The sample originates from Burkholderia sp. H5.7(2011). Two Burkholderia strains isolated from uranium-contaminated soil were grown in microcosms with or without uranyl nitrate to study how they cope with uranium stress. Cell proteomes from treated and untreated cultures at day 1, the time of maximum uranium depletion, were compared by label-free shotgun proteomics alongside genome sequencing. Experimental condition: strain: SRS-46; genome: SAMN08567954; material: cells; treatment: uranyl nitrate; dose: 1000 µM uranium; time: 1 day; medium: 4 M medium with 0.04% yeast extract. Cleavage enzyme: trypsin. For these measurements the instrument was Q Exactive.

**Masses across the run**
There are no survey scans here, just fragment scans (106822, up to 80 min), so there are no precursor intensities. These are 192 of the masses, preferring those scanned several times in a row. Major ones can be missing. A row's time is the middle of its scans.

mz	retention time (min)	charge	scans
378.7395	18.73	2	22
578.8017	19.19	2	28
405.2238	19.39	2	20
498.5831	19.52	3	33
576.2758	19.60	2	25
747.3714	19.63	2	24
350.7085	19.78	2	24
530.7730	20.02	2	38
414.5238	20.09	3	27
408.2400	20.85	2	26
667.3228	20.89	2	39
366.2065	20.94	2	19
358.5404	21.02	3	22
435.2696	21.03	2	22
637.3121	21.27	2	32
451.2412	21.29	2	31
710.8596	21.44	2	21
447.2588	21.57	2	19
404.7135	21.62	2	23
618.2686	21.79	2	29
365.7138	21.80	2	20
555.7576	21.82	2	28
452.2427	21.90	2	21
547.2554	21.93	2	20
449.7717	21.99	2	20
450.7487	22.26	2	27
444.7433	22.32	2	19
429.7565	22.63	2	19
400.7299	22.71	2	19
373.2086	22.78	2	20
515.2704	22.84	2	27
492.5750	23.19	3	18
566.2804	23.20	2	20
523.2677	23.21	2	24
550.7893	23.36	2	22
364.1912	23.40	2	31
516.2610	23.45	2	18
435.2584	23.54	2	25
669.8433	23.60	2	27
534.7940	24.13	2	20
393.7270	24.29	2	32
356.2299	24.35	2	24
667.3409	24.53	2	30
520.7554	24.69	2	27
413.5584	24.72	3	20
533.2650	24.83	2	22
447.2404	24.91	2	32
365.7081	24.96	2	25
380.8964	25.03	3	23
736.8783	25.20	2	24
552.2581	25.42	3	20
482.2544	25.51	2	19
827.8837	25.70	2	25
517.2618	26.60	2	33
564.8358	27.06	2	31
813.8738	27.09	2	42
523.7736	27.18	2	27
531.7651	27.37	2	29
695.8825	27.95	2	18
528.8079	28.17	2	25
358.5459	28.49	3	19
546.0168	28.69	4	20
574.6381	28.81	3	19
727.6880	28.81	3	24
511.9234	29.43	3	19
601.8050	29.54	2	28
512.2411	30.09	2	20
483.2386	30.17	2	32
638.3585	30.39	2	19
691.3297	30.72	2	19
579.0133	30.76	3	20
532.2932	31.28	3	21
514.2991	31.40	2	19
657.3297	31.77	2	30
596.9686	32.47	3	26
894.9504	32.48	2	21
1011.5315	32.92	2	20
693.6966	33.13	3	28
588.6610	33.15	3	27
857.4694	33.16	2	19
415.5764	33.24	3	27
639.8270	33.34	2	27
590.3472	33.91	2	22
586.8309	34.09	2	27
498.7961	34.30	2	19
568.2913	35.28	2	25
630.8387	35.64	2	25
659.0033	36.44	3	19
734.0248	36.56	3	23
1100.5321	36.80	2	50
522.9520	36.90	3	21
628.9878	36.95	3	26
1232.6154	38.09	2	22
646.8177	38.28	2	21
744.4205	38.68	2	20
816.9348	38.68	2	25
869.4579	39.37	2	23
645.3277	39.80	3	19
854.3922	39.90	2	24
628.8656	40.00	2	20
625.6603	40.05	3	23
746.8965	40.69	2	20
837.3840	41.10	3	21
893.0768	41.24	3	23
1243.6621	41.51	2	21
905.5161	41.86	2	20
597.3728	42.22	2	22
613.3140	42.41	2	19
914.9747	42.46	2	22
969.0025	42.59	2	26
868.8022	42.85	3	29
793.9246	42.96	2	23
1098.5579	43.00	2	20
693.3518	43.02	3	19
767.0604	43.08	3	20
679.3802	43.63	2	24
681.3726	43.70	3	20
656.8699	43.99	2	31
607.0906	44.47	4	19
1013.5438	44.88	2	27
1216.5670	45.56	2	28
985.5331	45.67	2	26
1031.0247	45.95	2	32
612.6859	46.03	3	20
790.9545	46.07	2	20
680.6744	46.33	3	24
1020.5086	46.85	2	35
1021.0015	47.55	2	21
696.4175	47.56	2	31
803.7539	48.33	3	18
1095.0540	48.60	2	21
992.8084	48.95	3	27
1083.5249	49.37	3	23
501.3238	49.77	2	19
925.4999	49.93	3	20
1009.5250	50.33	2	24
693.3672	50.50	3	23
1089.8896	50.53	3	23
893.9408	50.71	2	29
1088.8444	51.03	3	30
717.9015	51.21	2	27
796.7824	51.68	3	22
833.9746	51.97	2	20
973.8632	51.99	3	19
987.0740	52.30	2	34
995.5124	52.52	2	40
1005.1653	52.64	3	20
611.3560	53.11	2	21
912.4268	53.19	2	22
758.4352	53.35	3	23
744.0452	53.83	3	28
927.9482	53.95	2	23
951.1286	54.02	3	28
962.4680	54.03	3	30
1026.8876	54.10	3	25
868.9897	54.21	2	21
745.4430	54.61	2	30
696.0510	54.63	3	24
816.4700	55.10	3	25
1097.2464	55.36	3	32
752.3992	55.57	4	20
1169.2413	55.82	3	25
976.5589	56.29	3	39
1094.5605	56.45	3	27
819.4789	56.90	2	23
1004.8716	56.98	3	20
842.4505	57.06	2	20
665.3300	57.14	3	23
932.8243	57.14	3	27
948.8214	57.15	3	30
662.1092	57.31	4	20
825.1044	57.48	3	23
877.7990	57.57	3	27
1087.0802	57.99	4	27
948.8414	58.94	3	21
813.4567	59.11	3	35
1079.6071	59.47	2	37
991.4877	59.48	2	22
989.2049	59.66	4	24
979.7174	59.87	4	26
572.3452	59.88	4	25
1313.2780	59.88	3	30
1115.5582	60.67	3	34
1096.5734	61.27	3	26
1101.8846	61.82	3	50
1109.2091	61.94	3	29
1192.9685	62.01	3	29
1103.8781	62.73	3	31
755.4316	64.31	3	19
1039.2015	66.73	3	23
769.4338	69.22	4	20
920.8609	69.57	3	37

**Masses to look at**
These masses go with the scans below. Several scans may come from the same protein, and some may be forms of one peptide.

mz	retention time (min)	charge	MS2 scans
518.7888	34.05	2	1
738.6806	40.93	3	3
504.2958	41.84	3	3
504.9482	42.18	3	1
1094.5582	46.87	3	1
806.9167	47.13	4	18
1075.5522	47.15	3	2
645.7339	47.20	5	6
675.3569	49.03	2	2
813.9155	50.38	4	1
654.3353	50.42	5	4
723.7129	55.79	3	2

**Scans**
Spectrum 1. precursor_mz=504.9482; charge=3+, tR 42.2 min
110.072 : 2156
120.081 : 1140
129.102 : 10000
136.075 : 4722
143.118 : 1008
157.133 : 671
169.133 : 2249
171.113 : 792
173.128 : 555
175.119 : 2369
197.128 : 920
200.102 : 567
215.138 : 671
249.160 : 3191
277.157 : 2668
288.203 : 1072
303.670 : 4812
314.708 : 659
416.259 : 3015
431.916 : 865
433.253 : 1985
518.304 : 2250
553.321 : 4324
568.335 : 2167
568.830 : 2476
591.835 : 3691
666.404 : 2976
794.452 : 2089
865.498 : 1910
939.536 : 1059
Peptide candidates:
#1 SDKFGLAQLHQLR 99%
Fragment ions: 110.072 = imm. H, 120.081 = imm. F, 143.118 = int. GL-CO, 171.113 = int. GL, 175.119 = y1, 200.102 = int. AQ, 288.203 = y2, 416.259 = y3, 433.253 = y7^2, 518.304 = y9^2, 553.321 = y4, 591.835 = y10^2, 666.404 = y5, 794.452 = y6, 865.498 = y7

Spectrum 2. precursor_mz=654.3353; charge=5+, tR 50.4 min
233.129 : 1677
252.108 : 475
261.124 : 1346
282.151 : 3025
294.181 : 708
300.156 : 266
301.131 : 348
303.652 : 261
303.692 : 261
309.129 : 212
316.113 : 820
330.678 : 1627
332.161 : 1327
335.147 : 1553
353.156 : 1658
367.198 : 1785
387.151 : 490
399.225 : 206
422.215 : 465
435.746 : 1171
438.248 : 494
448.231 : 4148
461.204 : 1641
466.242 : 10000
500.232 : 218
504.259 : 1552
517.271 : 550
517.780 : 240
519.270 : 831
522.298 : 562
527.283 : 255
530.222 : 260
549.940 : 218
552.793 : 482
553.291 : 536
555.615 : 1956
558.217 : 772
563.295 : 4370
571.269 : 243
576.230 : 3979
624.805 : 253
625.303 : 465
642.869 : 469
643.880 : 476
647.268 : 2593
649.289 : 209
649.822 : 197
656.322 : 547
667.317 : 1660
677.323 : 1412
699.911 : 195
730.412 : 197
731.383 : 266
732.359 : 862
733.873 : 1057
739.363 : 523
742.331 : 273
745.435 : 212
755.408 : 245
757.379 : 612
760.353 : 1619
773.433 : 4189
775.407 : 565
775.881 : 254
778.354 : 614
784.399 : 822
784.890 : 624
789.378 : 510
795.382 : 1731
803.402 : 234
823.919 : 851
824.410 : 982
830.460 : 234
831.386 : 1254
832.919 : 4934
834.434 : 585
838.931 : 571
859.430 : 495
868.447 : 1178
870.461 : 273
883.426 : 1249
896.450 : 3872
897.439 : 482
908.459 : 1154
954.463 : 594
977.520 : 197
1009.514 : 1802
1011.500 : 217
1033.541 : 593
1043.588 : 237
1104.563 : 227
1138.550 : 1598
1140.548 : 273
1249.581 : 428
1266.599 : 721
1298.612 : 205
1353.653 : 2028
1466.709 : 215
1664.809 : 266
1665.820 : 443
Peptide candidates:
#1 [Carbamyl]-AHTLPPLPYAEDALAPTISQETIQYHYGK 90%
Fragment ions: 233.129 = int. PY-CO, 252.108 = b2, 261.124 = int. PY, 282.151 = b5^2, 300.156 = int. DAL, 301.131 = int. YH, 316.113 = int. AED, 330.678 = b6^2, 332.161 = int. PYA, 335.147 = b3-H2O, 353.156 = b3, 367.198 = y3, 387.151 = int. AEDA, 399.225 = int. PTIS, 435.746 = b8^2, 438.248 = a4, 448.231 = b4-H2O, 461.204 = int. PYAE, 466.242 = b4, 504.259 = y4, 517.271 = b9^2, 527.283 = int. PTISQ, 552.793 = b10^2, 553.291 = b10^2 isotope, 555.615 = y14^3, 563.295 = b5, 576.230 = int. PYAED, 624.805 = y10-H2O^2, 625.303 = y10-NH3^2, 647.268 = int. PYAEDA, 656.322 = int. PTISQE, 667.317 = y5, 677.323 = y11^2, 733.873 = y12^2, 745.435 = a7, 755.408 = b7-H2O, 773.433 = b7, 775.881 = y13-NH3^2, 778.354 = y6-NH3, 784.399 = y13^2, 795.382 = y6, 823.919 = y14-H2O^2, 824.410 = y14-NH3^2, 832.919 = y14^2, 859.430 = y15-H2O^2, 868.447 = y15^2, 908.459 = y7, 1009.514 = y8, 1033.541 = b9, 1104.563 = b10, 1138.550 = y9, 1249.581 = y10-NH3, 1266.599 = y10, 1353.653 = y11, 1466.709 = y12, 1664.809 = y14, 1665.820 = y14 isotope

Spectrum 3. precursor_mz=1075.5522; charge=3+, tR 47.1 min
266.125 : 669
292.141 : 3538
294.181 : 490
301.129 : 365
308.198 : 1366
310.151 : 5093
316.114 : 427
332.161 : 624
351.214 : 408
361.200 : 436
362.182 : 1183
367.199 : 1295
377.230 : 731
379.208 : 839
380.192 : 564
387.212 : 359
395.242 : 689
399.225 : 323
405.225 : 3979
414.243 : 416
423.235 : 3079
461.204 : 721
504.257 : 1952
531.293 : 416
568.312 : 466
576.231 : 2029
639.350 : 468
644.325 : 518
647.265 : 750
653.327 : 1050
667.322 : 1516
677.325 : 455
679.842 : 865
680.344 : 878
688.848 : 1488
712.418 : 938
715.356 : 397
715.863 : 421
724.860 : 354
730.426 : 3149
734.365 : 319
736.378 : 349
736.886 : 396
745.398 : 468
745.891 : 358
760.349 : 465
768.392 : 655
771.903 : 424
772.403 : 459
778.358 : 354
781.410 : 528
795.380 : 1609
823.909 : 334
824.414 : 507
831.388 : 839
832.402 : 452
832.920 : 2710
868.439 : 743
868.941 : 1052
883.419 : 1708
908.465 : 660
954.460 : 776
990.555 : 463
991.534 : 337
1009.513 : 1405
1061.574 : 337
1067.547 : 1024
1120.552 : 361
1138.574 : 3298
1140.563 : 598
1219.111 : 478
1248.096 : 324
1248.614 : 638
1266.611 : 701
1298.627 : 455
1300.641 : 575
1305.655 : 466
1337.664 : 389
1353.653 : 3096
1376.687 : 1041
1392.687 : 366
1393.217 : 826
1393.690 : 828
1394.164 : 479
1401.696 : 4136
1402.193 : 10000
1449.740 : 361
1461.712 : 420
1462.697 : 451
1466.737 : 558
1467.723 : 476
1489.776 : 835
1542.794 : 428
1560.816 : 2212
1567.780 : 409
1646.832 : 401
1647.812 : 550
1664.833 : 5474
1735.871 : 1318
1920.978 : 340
Compared with scan 2, the neutral mass is about 43.01 Da lighter. The peaks in common include that scan's y8, y10, y11, y11^2, y12, y14, y14^2 and y15^2. Moved by the same mass, divided by the ion's charge: that scan's b3 to 310.151, b4 to 423.235, b7 to 730.426, b8^2 to 414.243, b9 to 990.555.
Peptide candidates:
#1 AHTLPPLPYAEDALAPTISQETIQYHYGK 99%
Fragment ions: 292.141 = b3-H2O, 301.129 = int. YH, 308.198 = int. LPP, 310.151 = b3, 316.114 = int. AED, 332.161 = int. PYA, 367.199 = y3, 395.242 = a4, 399.225 = int. PTIS, 405.225 = b4-H2O, 414.243 = b8^2, 423.235 = b4, 461.204 = int. PYAE, 504.257 = y4, 531.293 = b10^2, 568.312 = int. PPLPY, 576.231 = int. PYAED, 639.350 = int. PPLPYA, 644.325 = b12-H2O^2, 647.265 = int. PYAEDA, 653.327 = b12^2, 667.322 = y5, 677.325 = y11^2, 679.842 = b13-H2O^2, 680.344 = b13-H2O^2 isotope, 688.848 = b13^2, 712.418 = b7-H2O, 724.860 = y12-H2O^2, 730.426 = b7, 736.378 = b14-H2O^2, 736.886 = b14-H2O^2 isotope, 745.398 = b14^2, 771.903 = b15-H2O^2, 772.403 = b15-H2O^2 isotope, 778.358 = y6-NH3, 795.380 = y6, 823.909 = y14-H2O^2, 824.414 = y14-NH3^2, 832.920 = y14^2, 868.439 = y15^2, 868.941 = y15^2 isotope, 908.465 = y7, 990.555 = b9, 1009.513 = y8, 1061.574 = b10, 1120.552 = y9-H2O, 1248.096 = y22^2, 1248.614 = y10-H2O, 1266.611 = y10, 1305.655 = b12, 1353.653 = y11, 1376.687 = b13, 1392.687 = y25-H2O^2, 1401.696 = y25^2, 1402.193 = y25^2 isotope, 1449.740 = y26-NH3^2, 1466.737 = y12, 1489.776 = b14, 1542.794 = b15-H2O, 1560.816 = b15, 1567.780 = y13, 1646.832 = y14-H2O, 1647.812 = y14-NH3, 1664.833 = y14, 1735.871 = y15

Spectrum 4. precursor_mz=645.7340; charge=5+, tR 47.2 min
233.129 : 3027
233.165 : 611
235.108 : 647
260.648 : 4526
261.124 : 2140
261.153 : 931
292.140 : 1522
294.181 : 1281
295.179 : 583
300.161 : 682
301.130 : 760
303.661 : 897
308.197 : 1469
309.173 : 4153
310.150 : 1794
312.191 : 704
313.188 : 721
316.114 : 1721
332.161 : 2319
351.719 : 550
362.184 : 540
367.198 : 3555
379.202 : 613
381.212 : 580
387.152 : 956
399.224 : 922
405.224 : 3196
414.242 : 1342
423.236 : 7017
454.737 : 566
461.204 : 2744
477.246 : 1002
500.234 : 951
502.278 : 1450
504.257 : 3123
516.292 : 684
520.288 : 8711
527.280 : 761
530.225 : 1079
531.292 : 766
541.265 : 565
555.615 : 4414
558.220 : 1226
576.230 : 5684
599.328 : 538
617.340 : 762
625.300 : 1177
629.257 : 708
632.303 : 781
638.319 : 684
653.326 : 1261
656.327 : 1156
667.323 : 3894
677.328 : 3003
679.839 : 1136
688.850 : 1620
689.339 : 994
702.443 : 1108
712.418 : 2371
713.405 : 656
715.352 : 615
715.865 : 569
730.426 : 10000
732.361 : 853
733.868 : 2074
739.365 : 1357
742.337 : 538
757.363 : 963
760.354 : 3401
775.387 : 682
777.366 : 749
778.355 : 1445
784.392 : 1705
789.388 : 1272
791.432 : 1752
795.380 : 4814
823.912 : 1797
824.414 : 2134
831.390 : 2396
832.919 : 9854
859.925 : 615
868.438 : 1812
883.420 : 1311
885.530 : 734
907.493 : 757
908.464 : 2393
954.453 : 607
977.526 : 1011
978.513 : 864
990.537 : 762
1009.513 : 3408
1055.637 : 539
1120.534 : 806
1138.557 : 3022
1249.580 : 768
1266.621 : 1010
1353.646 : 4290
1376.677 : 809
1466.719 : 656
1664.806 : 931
Same neutral mass as scan 3, at another charge and at about the same time. Shared peaks include scan 3's y7, y8, y10, y11, y11^2, y12, y14^2 and y15^2.
Peptide candidates:
#1 AHTLPPLPYAEDALAPTISQETIQYHYGK 98%
Fragment ions: 233.129 = int. PY-CO, 235.108 = int. YA, 260.648 = b5^2, 261.124 = int. PY, 292.140 = b3-H2O, 294.181 = int. TLP-H2O, 301.130 = int. YH, 308.197 = int. LPP, 309.173 = b6^2, 310.150 = b3, 312.191 = int. TLP, 316.114 = int. AED, 332.161 = int. PYA, 367.198 = y3, 387.152 = int. AEDA, 399.224 = int. PTIS, 405.224 = b4-H2O, 414.242 = b8^2, 423.236 = b4, 454.737 = y7^2, 461.204 = int. PYAE, 502.278 = b5-H2O, 504.257 = y4, 520.288 = b5, 527.280 = int. PTISQ, 531.292 = b10^2, 555.615 = y14^3, 576.230 = int. PYAED, 599.328 = b6-H2O, 617.340 = b6, 625.300 = y10-NH3^2, 653.326 = b12^2, 656.327 = int. PTISQE, 667.323 = y5, 677.328 = y11^2, 679.839 = b13-H2O^2, 688.850 = b13^2, 712.418 = b7-H2O, 730.426 = b7, 733.868 = y12^2, 775.387 = y13-H2O^2, 778.355 = y6-NH3, 784.392 = y13^2, 795.380 = y6, 823.912 = y14-H2O^2, 824.414 = y14-NH3^2, 832.919 = y14^2, 859.925 = y15-NH3^2, 868.438 = y15^2, 908.464 = y7, 990.537 = b9, 1009.513 = y8, 1120.534 = y9-H2O, 1138.557 = y9, 1249.580 = y10-NH3, 1266.621 = y10, 1353.646 = y11, 1376.677 = b13, 1466.719 = y12

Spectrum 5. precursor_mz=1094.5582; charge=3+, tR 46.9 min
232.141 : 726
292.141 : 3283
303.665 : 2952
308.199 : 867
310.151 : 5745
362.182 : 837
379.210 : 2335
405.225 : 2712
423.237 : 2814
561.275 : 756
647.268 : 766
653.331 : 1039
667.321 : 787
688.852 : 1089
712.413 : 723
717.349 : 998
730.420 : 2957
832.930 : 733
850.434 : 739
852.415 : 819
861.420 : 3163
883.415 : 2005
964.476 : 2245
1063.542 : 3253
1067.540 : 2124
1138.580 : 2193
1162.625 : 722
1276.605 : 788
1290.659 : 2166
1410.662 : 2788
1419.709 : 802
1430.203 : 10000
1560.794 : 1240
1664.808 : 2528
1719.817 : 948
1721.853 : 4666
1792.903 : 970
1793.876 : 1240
Peptide candidates:
#1 AHTLPPLPYAEDALAPTISQETIQYH[Carbamidomethyl]YGK 25%
#2 AHTLPPLPYAEDALAPTISQE[Carbamidomethyl]TIQYHYGK 10%
Fragment ions for the first candidate: 292.141 = b3-H2O, 308.199 = int. LPP, 310.151 = b3, 405.225 = b4-H2O, 423.237 = b4, 561.275 = y4, 647.268 = int. PYAEDA, 653.331 = b12^2, 688.852 = b13^2, 712.413 = b7-H2O, 730.420 = b7, 852.415 = y6, 861.420 = y14^2, 1276.605 = y22^2, 1410.662 = y11, 1430.203 = y25^2, 1560.794 = b15, 1721.853 = y14, 1792.903 = y15

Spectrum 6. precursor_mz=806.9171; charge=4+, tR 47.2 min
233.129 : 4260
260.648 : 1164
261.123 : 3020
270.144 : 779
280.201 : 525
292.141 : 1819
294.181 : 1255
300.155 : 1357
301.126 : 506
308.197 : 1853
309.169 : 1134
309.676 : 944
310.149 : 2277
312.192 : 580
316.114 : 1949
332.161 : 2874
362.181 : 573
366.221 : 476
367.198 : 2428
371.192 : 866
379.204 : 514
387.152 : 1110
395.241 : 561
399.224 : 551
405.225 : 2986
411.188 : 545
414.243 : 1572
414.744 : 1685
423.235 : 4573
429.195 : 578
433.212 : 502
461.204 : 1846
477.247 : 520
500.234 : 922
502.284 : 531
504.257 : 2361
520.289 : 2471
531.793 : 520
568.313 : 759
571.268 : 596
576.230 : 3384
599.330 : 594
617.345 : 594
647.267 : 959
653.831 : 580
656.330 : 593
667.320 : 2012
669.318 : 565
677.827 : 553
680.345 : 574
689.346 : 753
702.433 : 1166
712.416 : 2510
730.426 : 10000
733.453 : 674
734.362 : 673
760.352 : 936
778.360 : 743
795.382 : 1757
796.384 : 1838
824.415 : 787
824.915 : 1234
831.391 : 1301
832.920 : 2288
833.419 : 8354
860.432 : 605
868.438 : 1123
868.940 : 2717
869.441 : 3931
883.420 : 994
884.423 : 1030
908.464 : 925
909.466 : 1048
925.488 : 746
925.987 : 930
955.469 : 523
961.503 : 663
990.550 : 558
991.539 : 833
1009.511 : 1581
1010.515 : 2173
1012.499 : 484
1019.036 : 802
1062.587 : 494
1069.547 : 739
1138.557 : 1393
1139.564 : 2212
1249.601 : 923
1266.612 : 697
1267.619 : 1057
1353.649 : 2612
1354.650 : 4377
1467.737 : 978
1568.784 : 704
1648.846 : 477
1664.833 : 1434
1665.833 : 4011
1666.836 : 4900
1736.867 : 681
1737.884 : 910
Same neutral mass as scan 3, in a different charge state and at about the same time. The peaks in common include scan 3's y6, y7, y8, y10, y11, y14, y14^2 and y15^2.
Peptide candidates:
#1 AHTLPPLPYAEDALAPTISQETIQYHYGK 98%
Fragment ions: 260.648 = b5^2, 270.144 = int. APT, 292.141 = b3-H2O, 294.181 = int. TLP-H2O, 300.155 = int. DAL, 308.197 = int. LPP, 310.149 = b3, 312.192 = int. TLP, 316.114 = int. AED, 332.161 = int. PYA, 367.198 = y3, 371.192 = int. DALA, 387.152 = int. AEDA, 395.241 = a4, 399.224 = int. PTIS, 405.225 = b4-H2O, 414.243 = b8^2, 414.744 = b8^2 isotope, 423.235 = b4, 461.204 = int. PYAE, 502.284 = b5-H2O, 504.257 = y4, 520.289 = b5, 568.313 = int. PPLPY, 576.230 = int. PYAED, 599.330 = b6-H2O, 617.345 = b6, 647.267 = int. PYAEDA, 656.330 = int. PTISQE, 667.320 = y5, 702.433 = a7, 712.416 = b7-H2O, 730.426 = b7, 778.360 = y6-NH3, 795.382 = y6, 824.415 = y14-NH3^2, 824.915 = y14-NH3^2 isotope, 832.920 = y14^2, 868.438 = y15^2, 908.464 = y7, 909.466 = y7 isotope, 990.550 = b9, 1009.511 = y8, 1138.557 = y9, 1266.612 = y10, 1267.619 = y10 isotope, 1353.649 = y11, 1568.784 = y28-NH3^2, 1664.833 = y14

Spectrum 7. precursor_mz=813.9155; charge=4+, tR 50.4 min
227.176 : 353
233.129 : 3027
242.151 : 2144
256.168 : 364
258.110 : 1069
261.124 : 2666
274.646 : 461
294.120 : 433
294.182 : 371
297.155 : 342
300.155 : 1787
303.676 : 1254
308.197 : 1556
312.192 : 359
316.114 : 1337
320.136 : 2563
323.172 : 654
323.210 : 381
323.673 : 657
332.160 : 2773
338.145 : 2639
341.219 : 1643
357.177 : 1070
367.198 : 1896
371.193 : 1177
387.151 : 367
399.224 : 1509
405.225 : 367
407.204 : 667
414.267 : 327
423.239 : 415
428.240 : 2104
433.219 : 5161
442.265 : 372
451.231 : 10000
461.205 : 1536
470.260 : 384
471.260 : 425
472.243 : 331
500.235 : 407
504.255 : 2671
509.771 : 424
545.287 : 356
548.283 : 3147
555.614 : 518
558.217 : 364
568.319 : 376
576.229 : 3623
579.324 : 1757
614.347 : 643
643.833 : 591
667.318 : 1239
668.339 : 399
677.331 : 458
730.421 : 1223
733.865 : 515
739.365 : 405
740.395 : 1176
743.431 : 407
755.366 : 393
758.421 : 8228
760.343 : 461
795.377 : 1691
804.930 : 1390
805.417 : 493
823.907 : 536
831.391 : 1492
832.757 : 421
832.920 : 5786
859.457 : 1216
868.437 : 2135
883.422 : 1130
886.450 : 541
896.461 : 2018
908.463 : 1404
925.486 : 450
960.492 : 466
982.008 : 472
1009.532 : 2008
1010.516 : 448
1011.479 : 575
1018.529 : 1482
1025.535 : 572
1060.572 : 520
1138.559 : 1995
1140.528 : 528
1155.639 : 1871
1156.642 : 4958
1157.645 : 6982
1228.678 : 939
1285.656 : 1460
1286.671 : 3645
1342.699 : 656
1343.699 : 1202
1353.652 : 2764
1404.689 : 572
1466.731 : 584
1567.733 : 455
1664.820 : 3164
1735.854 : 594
Against scan 6, the neutral mass is about 27.99 Da heavier. The peaks in common include scan 6's y5, y6, y7, y9, y11, y14, y14^2 and y15^2. Moved by the same mass, divided by the ion's charge: scan 6's b3 to 338.145, b4 to 451.231, b5 to 548.283, b5^2 to 274.646, b7 to 758.421.
Peptide candidates:
#1 [Formyl]-AHTLPPLPYAEDALAPTISQETIQYHYGK 80%
#2 AHT[Formyl]LPPLPYAEDALAPTISQETIQYHYGK 5%
Fragment ions for the first candidate: 233.129 = int. PY-CO, 242.151 = int. IQ, 258.110 = int. QE, 261.124 = int. PY, 274.646 = b5^2, 294.182 = int. TLP-H2O, 300.155 = int. DAL, 308.197 = int. LPP, 312.192 = int. TLP, 316.114 = int. AED, 320.136 = b3-H2O, 323.172 = b6^2, 332.160 = int. PYA, 338.145 = b3, 367.198 = y3, 371.193 = int. DALA, 387.151 = int. AEDA, 399.224 = int. PTIS, 423.239 = a4, 428.240 = b8^2, 433.219 = b4-H2O, 451.231 = b4, 461.205 = int. PYAE, 471.260 = int. PLPY, 472.243 = int. QETI, 504.255 = y4, 509.771 = b9^2, 545.287 = b10^2, 548.283 = b5, 555.614 = y14^3, 576.229 = int. PYAED, 667.318 = y5, 677.331 = y11^2, 730.421 = a7, 733.865 = y12^2, 740.395 = b7-H2O, 758.421 = b7, 795.377 = y6, 823.907 = y14-H2O^2, 832.920 = y14^2, 868.437 = y15^2, 908.463 = y7, 960.492 = y17^2, 1018.529 = b9, 1138.559 = y9, 1353.652 = y11, 1404.689 = b13, 1466.731 = y12, 1664.820 = y14, 1735.854 = y15

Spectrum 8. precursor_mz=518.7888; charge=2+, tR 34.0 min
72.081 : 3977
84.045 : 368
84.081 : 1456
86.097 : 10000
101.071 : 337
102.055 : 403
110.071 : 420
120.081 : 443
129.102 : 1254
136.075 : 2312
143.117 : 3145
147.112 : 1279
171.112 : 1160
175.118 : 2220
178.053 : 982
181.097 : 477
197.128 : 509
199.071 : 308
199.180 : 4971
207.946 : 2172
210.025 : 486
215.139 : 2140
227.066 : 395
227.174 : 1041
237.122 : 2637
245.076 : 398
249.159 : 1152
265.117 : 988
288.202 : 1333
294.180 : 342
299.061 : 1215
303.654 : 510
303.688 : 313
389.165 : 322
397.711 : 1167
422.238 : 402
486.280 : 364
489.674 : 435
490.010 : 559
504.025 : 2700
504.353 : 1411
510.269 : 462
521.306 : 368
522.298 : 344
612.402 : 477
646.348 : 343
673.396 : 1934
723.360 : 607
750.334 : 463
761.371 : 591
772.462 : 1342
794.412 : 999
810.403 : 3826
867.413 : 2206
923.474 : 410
Peptide candidates:
#1 LLSSDVQFK 99%
Fragment ions: 72.081 = imm. V, 84.045 = imm. Q-NH3, 84.081 = imm. K-NH3, 86.097 = imm. L/I, 101.071 = imm. Q, 120.081 = imm. F, 129.102 = y1-H2O, 147.112 = y1, 199.180 = a2, 227.174 = b2, 294.180 = y2, 389.165 = int. SSDV, 422.238 = y3, 510.269 = prec-NH3^2, 521.306 = y4, 723.360 = y6, 810.403 = y7, 923.474 = y8

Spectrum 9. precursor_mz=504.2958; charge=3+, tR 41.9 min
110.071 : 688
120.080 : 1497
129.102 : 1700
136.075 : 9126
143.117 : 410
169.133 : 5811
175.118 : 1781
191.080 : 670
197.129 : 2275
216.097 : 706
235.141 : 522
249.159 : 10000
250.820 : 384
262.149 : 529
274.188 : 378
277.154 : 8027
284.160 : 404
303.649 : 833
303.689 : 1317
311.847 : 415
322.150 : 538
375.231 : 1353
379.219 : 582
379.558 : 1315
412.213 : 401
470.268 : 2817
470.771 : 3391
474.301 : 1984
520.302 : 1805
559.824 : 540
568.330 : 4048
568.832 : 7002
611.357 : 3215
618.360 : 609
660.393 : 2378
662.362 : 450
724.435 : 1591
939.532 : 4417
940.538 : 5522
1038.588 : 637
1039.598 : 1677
Peptide candidates:
#1 LYVPVSQLHVISR 99%
Fragment ions: 110.071 = imm. H, 136.075 = imm. Y, 169.133 = int. VP-CO, 175.118 = y1, 197.129 = int. VP, 216.097 = int. SQ, 249.159 = a2, 262.149 = y2, 277.154 = b2, 284.160 = int. PVS, 375.231 = y3, 379.219 = y10^3, 412.213 = int. PVSQ, 470.268 = y8^2, 474.301 = y4, 559.824 = b10-H2O^2, 568.330 = y10^2, 568.832 = b10^2, 611.357 = y5, 662.362 = int. PVSQLH, 724.435 = y6, 939.532 = y8, 1038.588 = y9

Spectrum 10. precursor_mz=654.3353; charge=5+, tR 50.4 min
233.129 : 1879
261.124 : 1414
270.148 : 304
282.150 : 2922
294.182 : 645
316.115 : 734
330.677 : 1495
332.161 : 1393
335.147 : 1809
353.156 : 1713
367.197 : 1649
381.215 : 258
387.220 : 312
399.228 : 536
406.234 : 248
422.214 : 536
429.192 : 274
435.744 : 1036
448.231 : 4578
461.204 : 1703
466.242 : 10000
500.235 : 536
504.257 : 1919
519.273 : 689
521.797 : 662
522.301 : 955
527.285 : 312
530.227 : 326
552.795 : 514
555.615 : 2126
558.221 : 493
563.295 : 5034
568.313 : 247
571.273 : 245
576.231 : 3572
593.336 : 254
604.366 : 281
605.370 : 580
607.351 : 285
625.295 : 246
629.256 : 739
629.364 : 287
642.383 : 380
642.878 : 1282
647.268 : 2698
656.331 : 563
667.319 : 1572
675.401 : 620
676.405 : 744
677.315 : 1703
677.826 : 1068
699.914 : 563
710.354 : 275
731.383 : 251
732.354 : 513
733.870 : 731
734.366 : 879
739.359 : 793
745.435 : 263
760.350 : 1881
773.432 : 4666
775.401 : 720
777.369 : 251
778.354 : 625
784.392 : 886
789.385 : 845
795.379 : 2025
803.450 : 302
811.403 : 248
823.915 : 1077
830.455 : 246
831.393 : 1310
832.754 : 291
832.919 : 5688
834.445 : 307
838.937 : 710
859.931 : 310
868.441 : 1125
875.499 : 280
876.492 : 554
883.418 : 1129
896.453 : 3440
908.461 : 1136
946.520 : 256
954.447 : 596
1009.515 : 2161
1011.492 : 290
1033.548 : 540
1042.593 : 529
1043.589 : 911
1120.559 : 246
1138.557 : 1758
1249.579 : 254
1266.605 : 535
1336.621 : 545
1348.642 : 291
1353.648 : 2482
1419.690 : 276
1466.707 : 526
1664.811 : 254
Same precursor as scan 2 and at about the same time. Recurring here: that scan's y10, y11, y12^2, y13^2, y14, y14^2, y14^3 and y15^2.
Peptide candidates:
#1 [Carbamyl]-AHTLPPLPYAEDALAPTISQETIQYHYGK 90%
Fragment ions: 233.129 = int. PY-CO, 261.124 = int. PY, 282.150 = b5^2, 316.115 = int. AED, 330.677 = b6^2, 332.161 = int. PYA, 335.147 = b3-H2O, 353.156 = b3, 367.197 = y3, 387.220 = b7^2, 429.192 = int. QYH, 435.744 = b8^2, 448.231 = b4-H2O, 461.204 = int. PYAE, 466.242 = b4, 504.257 = y4, 527.285 = int. PTISQ, 552.795 = b10^2, 555.615 = y14^3, 563.295 = b5, 568.313 = int. PPLPY, 576.231 = int. PYAED, 625.295 = y10-NH3^2, 647.268 = int. PYAEDA, 667.319 = y5, 710.354 = b13^2, 733.870 = y12^2, 734.366 = y12^2 isotope, 745.435 = a7, 773.432 = b7, 778.354 = y6-NH3, 784.392 = y13^2, 795.379 = y6, 823.915 = y14-H2O^2, 832.919 = y14^2, 859.931 = y15-NH3^2, 868.441 = y15^2, 908.461 = y7, 1009.515 = y8, 1033.548 = b9, 1138.557 = y9, 1249.579 = y10-NH3, 1266.605 = y10, 1336.621 = y11-NH3, 1348.642 = b12, 1353.648 = y11, 1419.690 = b13, 1664.811 = y14

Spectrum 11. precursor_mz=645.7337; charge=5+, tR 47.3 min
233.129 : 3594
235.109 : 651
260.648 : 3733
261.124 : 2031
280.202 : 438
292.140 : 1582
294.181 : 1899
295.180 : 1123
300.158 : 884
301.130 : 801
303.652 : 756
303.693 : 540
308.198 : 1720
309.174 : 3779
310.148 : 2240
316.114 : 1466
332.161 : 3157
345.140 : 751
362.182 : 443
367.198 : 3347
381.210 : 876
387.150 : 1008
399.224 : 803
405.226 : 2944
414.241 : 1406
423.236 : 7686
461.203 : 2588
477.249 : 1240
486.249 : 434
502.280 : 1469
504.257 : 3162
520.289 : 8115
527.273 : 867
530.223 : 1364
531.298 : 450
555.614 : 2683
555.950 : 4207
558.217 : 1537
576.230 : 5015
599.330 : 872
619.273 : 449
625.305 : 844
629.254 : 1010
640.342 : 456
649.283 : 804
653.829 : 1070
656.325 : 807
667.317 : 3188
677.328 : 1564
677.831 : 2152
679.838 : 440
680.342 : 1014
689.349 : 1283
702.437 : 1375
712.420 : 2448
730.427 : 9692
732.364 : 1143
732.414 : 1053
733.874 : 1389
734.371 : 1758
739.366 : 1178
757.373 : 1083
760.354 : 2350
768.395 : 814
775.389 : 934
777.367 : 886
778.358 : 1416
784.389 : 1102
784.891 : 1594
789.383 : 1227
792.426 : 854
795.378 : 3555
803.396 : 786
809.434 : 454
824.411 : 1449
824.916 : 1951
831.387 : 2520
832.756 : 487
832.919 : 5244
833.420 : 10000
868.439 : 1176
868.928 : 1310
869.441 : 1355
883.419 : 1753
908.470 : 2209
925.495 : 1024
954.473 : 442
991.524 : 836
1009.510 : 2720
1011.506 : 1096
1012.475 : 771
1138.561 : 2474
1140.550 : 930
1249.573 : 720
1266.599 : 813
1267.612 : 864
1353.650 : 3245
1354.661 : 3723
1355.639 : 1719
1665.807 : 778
Same precursor as scan 4 and at about the same time. Shared peaks include scan 4's y10, y11, y11^2, y12^2, y13^2, y14^2, y14^3 and y15^2.
Peptide candidates:
#1 AHTLPPLPYAEDALAPTISQETIQYHYGK 98%
Fragment ions: 233.129 = int. PY-CO, 235.109 = int. YA, 260.648 = b5^2, 261.124 = int. PY, 292.140 = b3-H2O, 300.158 = int. DAL, 301.130 = int. YH, 308.198 = int. LPP, 309.174 = b6^2, 310.148 = b3, 316.114 = int. AED, 332.161 = int. PYA, 345.140 = int. SQE, 367.198 = y3, 387.150 = int. AEDA, 399.224 = int. PTIS, 405.226 = b4-H2O, 414.241 = b8^2, 423.236 = b4, 461.203 = int. PYAE, 486.249 = y4-H2O, 502.280 = b5-H2O, 504.257 = y4, 520.289 = b5, 531.298 = b10^2, 555.614 = y14^3, 555.950 = y14^3 isotope, 576.230 = int. PYAED, 599.330 = b6-H2O, 625.305 = y10-NH3^2, 656.325 = int. PTISQE, 667.317 = y5, 677.328 = y11^2, 677.831 = y11^2 isotope, 679.838 = b13-H2O^2, 712.420 = b7-H2O, 730.427 = b7, 733.874 = y12^2, 734.371 = y12^2 isotope, 775.389 = y13-H2O^2, 778.358 = y6-NH3, 784.389 = y13^2, 784.891 = y13^2 isotope, 795.378 = y6, 824.411 = y14-NH3^2, 824.916 = y14-NH3^2 isotope, 832.919 = y14^2, 833.420 = y14^2 isotope, 868.439 = y15^2, 908.470 = y7, 1009.510 = y8, 1138.561 = y9, 1249.573 = y10-NH3, 1266.599 = y10, 1267.612 = y10 isotope, 1353.650 = y11, 1354.661 = y11 isotope

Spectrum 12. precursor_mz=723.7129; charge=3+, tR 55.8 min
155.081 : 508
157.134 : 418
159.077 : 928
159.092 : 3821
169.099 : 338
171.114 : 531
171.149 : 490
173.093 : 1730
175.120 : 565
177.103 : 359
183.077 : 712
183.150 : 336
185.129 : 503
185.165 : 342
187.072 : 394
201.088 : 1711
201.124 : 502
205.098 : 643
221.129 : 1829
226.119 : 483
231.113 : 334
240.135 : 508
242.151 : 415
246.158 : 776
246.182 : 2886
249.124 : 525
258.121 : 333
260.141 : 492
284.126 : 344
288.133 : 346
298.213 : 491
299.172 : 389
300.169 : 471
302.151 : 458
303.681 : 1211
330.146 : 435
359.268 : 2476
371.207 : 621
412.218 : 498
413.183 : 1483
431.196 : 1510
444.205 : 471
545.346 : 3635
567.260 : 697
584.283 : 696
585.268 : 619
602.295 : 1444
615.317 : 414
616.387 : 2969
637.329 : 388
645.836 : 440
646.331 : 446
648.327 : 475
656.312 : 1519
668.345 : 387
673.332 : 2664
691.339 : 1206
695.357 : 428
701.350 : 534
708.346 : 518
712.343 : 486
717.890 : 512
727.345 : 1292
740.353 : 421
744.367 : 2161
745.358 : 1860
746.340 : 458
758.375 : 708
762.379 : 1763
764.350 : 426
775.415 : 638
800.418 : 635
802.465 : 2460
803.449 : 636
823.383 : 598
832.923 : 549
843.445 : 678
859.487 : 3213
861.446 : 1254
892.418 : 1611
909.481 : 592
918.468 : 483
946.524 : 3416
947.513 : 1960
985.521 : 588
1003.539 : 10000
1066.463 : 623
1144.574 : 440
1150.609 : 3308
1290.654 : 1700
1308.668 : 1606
Peptide candidates:
#1 EAFSK[Carbamidomethyl]AAVGTFGSGWAWLVK 65%
Fragment ions: 159.077 = int. GT, 159.092 = imm. W, 171.114 = int. AV, 173.093 = a2, 177.103 = int. FG-CO, 183.077 = b2-H2O, 201.088 = b2, 205.098 = int. FG, 221.129 = int. TF-CO, 231.113 = int. TF-H2O, 242.151 = int. AAV, 246.182 = y2, 249.124 = int. TF, 299.172 = int. AAVG, 330.146 = b3-H2O, 359.268 = y3, 371.207 = int. AWL, 444.205 = int. WAW, 545.346 = y4, 602.295 = b5-H2O, 616.387 = y5, 645.836 = y12-H2O^2, 646.331 = y12-NH3^2, 673.332 = b6-H2O, 691.339 = b6, 744.367 = b7-H2O, 745.358 = b7-NH3, 762.379 = b7, 775.415 = y15^2, 802.465 = y6, 843.445 = b8-H2O, 859.487 = y7, 861.446 = b8, 918.468 = b9, 946.524 = y8, 985.521 = y9-H2O, 1003.539 = y9, 1150.609 = y10, 1290.654 = y12-H2O, 1308.668 = y12

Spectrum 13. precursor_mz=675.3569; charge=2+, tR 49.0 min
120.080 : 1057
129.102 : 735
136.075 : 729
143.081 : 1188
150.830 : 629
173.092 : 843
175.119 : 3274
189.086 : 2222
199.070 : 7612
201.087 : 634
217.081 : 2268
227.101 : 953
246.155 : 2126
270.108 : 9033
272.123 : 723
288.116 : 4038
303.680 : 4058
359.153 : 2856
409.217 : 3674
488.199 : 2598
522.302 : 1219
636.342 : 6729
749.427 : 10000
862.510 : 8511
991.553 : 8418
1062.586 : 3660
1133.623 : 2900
Peptide candidates:
#1 DTAAELLNLYAR 99%
Fragment ions: 136.075 = imm. Y, 143.081 = int. AA, 173.092 = int. TA, 175.119 = y1, 189.086 = a2, 199.070 = b2-H2O, 201.087 = int. AE, 217.081 = b2, 246.155 = y2, 270.108 = b3-H2O, 272.123 = int. AAE, 288.116 = b3, 359.153 = b4, 409.217 = y3, 488.199 = b5, 522.302 = y4, 636.342 = y5, 749.427 = y6, 862.510 = y7, 991.553 = y8, 1062.586 = y9, 1133.623 = y10

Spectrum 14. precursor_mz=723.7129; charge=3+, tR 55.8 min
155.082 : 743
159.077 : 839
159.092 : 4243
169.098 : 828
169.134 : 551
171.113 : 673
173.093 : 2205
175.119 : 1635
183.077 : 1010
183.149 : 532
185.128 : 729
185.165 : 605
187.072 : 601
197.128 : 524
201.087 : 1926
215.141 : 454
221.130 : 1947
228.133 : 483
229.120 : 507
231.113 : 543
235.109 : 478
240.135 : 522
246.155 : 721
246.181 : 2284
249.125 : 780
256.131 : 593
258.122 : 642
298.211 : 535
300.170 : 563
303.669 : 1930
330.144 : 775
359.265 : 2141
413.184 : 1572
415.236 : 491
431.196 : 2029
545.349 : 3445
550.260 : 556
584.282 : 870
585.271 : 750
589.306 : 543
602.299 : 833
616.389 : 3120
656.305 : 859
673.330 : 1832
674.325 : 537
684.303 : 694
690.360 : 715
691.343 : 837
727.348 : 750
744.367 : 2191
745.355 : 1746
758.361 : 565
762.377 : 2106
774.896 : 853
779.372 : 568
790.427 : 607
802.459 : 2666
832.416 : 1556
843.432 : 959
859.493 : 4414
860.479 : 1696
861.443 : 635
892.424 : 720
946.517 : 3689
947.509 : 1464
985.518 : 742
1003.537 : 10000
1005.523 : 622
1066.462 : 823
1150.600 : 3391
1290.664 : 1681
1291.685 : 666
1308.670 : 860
Peptide candidates:
#1 EAFSK[Carbamidomethyl]AAVGTFGSGWAWLVK 60%
Fragment ions: 159.077 = int. GT, 159.092 = imm. W, 171.113 = int. AV, 173.093 = a2, 183.077 = b2-H2O, 201.087 = b2, 221.130 = int. TF-CO, 228.133 = int. AVG, 231.113 = int. TF-H2O, 235.109 = int. FS, 246.181 = y2, 249.125 = int. TF, 258.122 = int. WA, 300.170 = int. WL, 330.144 = b3-H2O, 359.265 = y3, 545.349 = y4, 602.299 = b5-H2O, 616.389 = y5, 673.330 = b6-H2O, 674.325 = b6-NH3, 691.343 = b6, 744.367 = b7-H2O, 745.355 = b7-NH3, 762.377 = b7, 802.459 = y6, 843.432 = b8-H2O, 859.493 = y7, 861.443 = b8, 946.517 = y8, 985.518 = y9-H2O, 1003.537 = y9, 1150.600 = y10, 1290.664 = y12-H2O, 1308.670 = y12

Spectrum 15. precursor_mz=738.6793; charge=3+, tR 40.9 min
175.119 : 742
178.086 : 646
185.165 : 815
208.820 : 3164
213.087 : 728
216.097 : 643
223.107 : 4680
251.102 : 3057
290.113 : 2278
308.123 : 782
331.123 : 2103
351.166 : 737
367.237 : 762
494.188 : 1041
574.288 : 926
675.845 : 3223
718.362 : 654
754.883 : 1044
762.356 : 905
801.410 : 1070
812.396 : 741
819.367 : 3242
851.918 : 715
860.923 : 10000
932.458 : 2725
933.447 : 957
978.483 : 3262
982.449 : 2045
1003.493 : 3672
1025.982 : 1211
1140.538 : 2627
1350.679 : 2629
Peptide candidates:
#1 YSGADPDSAPLHALGSGQWER 99%
Fragment ions: 175.119 = y1, 213.087 = int. DP, 216.097 = int. SGA, 223.107 = a2, 251.102 = b2, 290.113 = b3-H2O, 308.123 = b3, 331.123 = int. SGAD, 494.188 = b5, 675.845 = y12^2, 754.883 = y14^2, 762.356 = y6, 812.396 = y15^2, 819.367 = y7, 851.918 = y16-H2O^2, 860.923 = y16^2, 932.458 = y8, 1003.493 = y9, 1025.982 = y20^2, 1350.679 = y12

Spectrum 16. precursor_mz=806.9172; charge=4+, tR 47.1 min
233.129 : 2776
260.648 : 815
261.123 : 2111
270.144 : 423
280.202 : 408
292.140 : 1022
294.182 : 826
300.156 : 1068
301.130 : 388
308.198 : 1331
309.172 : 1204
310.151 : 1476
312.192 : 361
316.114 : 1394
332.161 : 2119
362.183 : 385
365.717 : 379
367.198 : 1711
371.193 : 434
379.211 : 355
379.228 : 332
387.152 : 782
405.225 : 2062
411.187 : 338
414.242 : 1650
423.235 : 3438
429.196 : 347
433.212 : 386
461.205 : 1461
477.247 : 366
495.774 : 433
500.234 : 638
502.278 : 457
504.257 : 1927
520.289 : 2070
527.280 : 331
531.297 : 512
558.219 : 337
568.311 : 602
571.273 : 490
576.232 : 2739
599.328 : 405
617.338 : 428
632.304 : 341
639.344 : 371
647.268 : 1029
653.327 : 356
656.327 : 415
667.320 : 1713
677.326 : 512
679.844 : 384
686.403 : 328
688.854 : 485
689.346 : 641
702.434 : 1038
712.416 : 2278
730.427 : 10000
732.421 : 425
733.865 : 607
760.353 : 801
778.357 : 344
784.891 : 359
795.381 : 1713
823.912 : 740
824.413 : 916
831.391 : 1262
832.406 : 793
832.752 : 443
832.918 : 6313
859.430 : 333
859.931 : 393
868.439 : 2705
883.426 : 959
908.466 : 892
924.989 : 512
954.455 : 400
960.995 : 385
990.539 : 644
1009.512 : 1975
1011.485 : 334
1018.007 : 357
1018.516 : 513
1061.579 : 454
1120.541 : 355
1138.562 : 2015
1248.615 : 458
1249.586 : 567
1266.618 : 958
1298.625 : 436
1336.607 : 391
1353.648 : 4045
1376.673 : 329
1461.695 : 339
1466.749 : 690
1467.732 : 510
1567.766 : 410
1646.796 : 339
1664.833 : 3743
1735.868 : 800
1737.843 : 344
The same precursor as scan 6 and at about the same time. The peaks in common include scan 6's y7, y8, y9, y10, y11, y14, y14^2 and y15^2.
Peptide candidates:
#1 AHTLPPLPYAEDALAPTISQETIQYHYGK 98%
Fragment ions: 233.129 = int. PY-CO, 260.648 = b5^2, 261.123 = int. PY, 270.144 = int. APT, 292.140 = b3-H2O, 294.182 = int. TLP-H2O, 300.156 = int. DAL, 301.130 = int. YH, 308.198 = int. LPP, 309.172 = b6^2, 310.151 = b3, 312.192 = int. TLP, 316.114 = int. AED, 332.161 = int. PYA, 365.717 = b7^2, 367.198 = y3, 371.193 = int. DALA, 387.152 = int. AEDA, 405.225 = b4-H2O, 414.242 = b8^2, 423.235 = b4, 429.196 = int. EDAL, 461.205 = int. PYAE, 495.774 = b9^2, 502.278 = b5-H2O, 504.257 = y4, 520.289 = b5, 527.280 = int. PTISQ, 531.297 = b10^2, 568.311 = int. PPLPY, 576.232 = int. PYAED, 599.328 = b6-H2O, 617.338 = b6, 647.268 = int. PYAEDA, 653.327 = b12^2, 656.327 = int. PTISQE, 667.320 = y5, 677.326 = y11^2, 679.844 = b13-H2O^2, 688.854 = b13^2, 702.434 = a7, 712.416 = b7-H2O, 730.427 = b7, 733.865 = y12^2, 778.357 = y6-NH3, 795.381 = y6, 823.912 = y14-H2O^2, 824.413 = y14-NH3^2, 832.406 = y22^3, 832.918 = y14^2, 859.430 = y15-H2O^2, 859.931 = y15-NH3^2, 868.439 = y15^2, 908.466 = y7, 924.989 = y16^2, 990.539 = b9, 1009.512 = y8, 1018.007 = y18^2, 1018.516 = y18^2 isotope, 1061.579 = b10, 1120.541 = y9-H2O, 1138.562 = y9, 1248.615 = y10-H2O, 1249.586 = y10-NH3, 1266.618 = y10, 1336.607 = y11-NH3, 1353.648 = y11, 1376.673 = b13, 1567.766 = y13, 1664.833 = y14, 1735.868 = y15

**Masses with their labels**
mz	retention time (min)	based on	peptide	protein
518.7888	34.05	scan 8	LLSSDVQFK	mfd
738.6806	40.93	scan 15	YSGADPDSAPLHALGSGQWER	mfd
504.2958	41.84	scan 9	LYVPVSQLHVISR	mfd
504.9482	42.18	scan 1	SDKFGLAQLHQLR	mfd
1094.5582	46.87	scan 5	AHTLPPLPYAEDALAPTISQETIQYH[Carbamidomethyl]YGK (only a guess)	Superoxide dismutase (A0A107XGN0), if the peptide is right
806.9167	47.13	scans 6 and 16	AHTLPPLPYAEDALAPTISQETIQYHYGK	Superoxide dismutase (A0A107XGN0)
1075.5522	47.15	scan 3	AHTLPPLPYAEDALAPTISQETIQYHYGK	Superoxide dismutase (A0A107XGN0)
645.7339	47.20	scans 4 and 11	AHTLPPLPYAEDALAPTISQETIQYHYGK	Superoxide dismutase (A0A107XGN0)
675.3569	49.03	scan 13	DTAAELLNLYAR	mfd
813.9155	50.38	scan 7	[Formyl]-AHTLPPLPYAEDALAPTISQETIQYHYGK (site uncertain)	Superoxide dismutase (A0A107XGN0)
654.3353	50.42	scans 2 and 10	[Carbamyl]-AHTLPPLPYAEDALAPTISQETIQYHYGK	Superoxide dismutase (A0A107XGN0)
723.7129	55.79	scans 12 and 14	EAFSK[Carbamidomethyl]AAVGTFGSGWAWLVK (uncertain)	a variant or close relative of Superoxide dismutase (A0A107XGN0), if the peptide is right

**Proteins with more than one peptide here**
- Scans 1, 8, 9, 13 and 15: 5 peptides of Transcription-repair-coupling factor (mfd, A0A2S8IY15, Burkholderia cepacia). These scans cover residues 523-556, 567-578, 717-725 and 892-904 of its 1156 residues.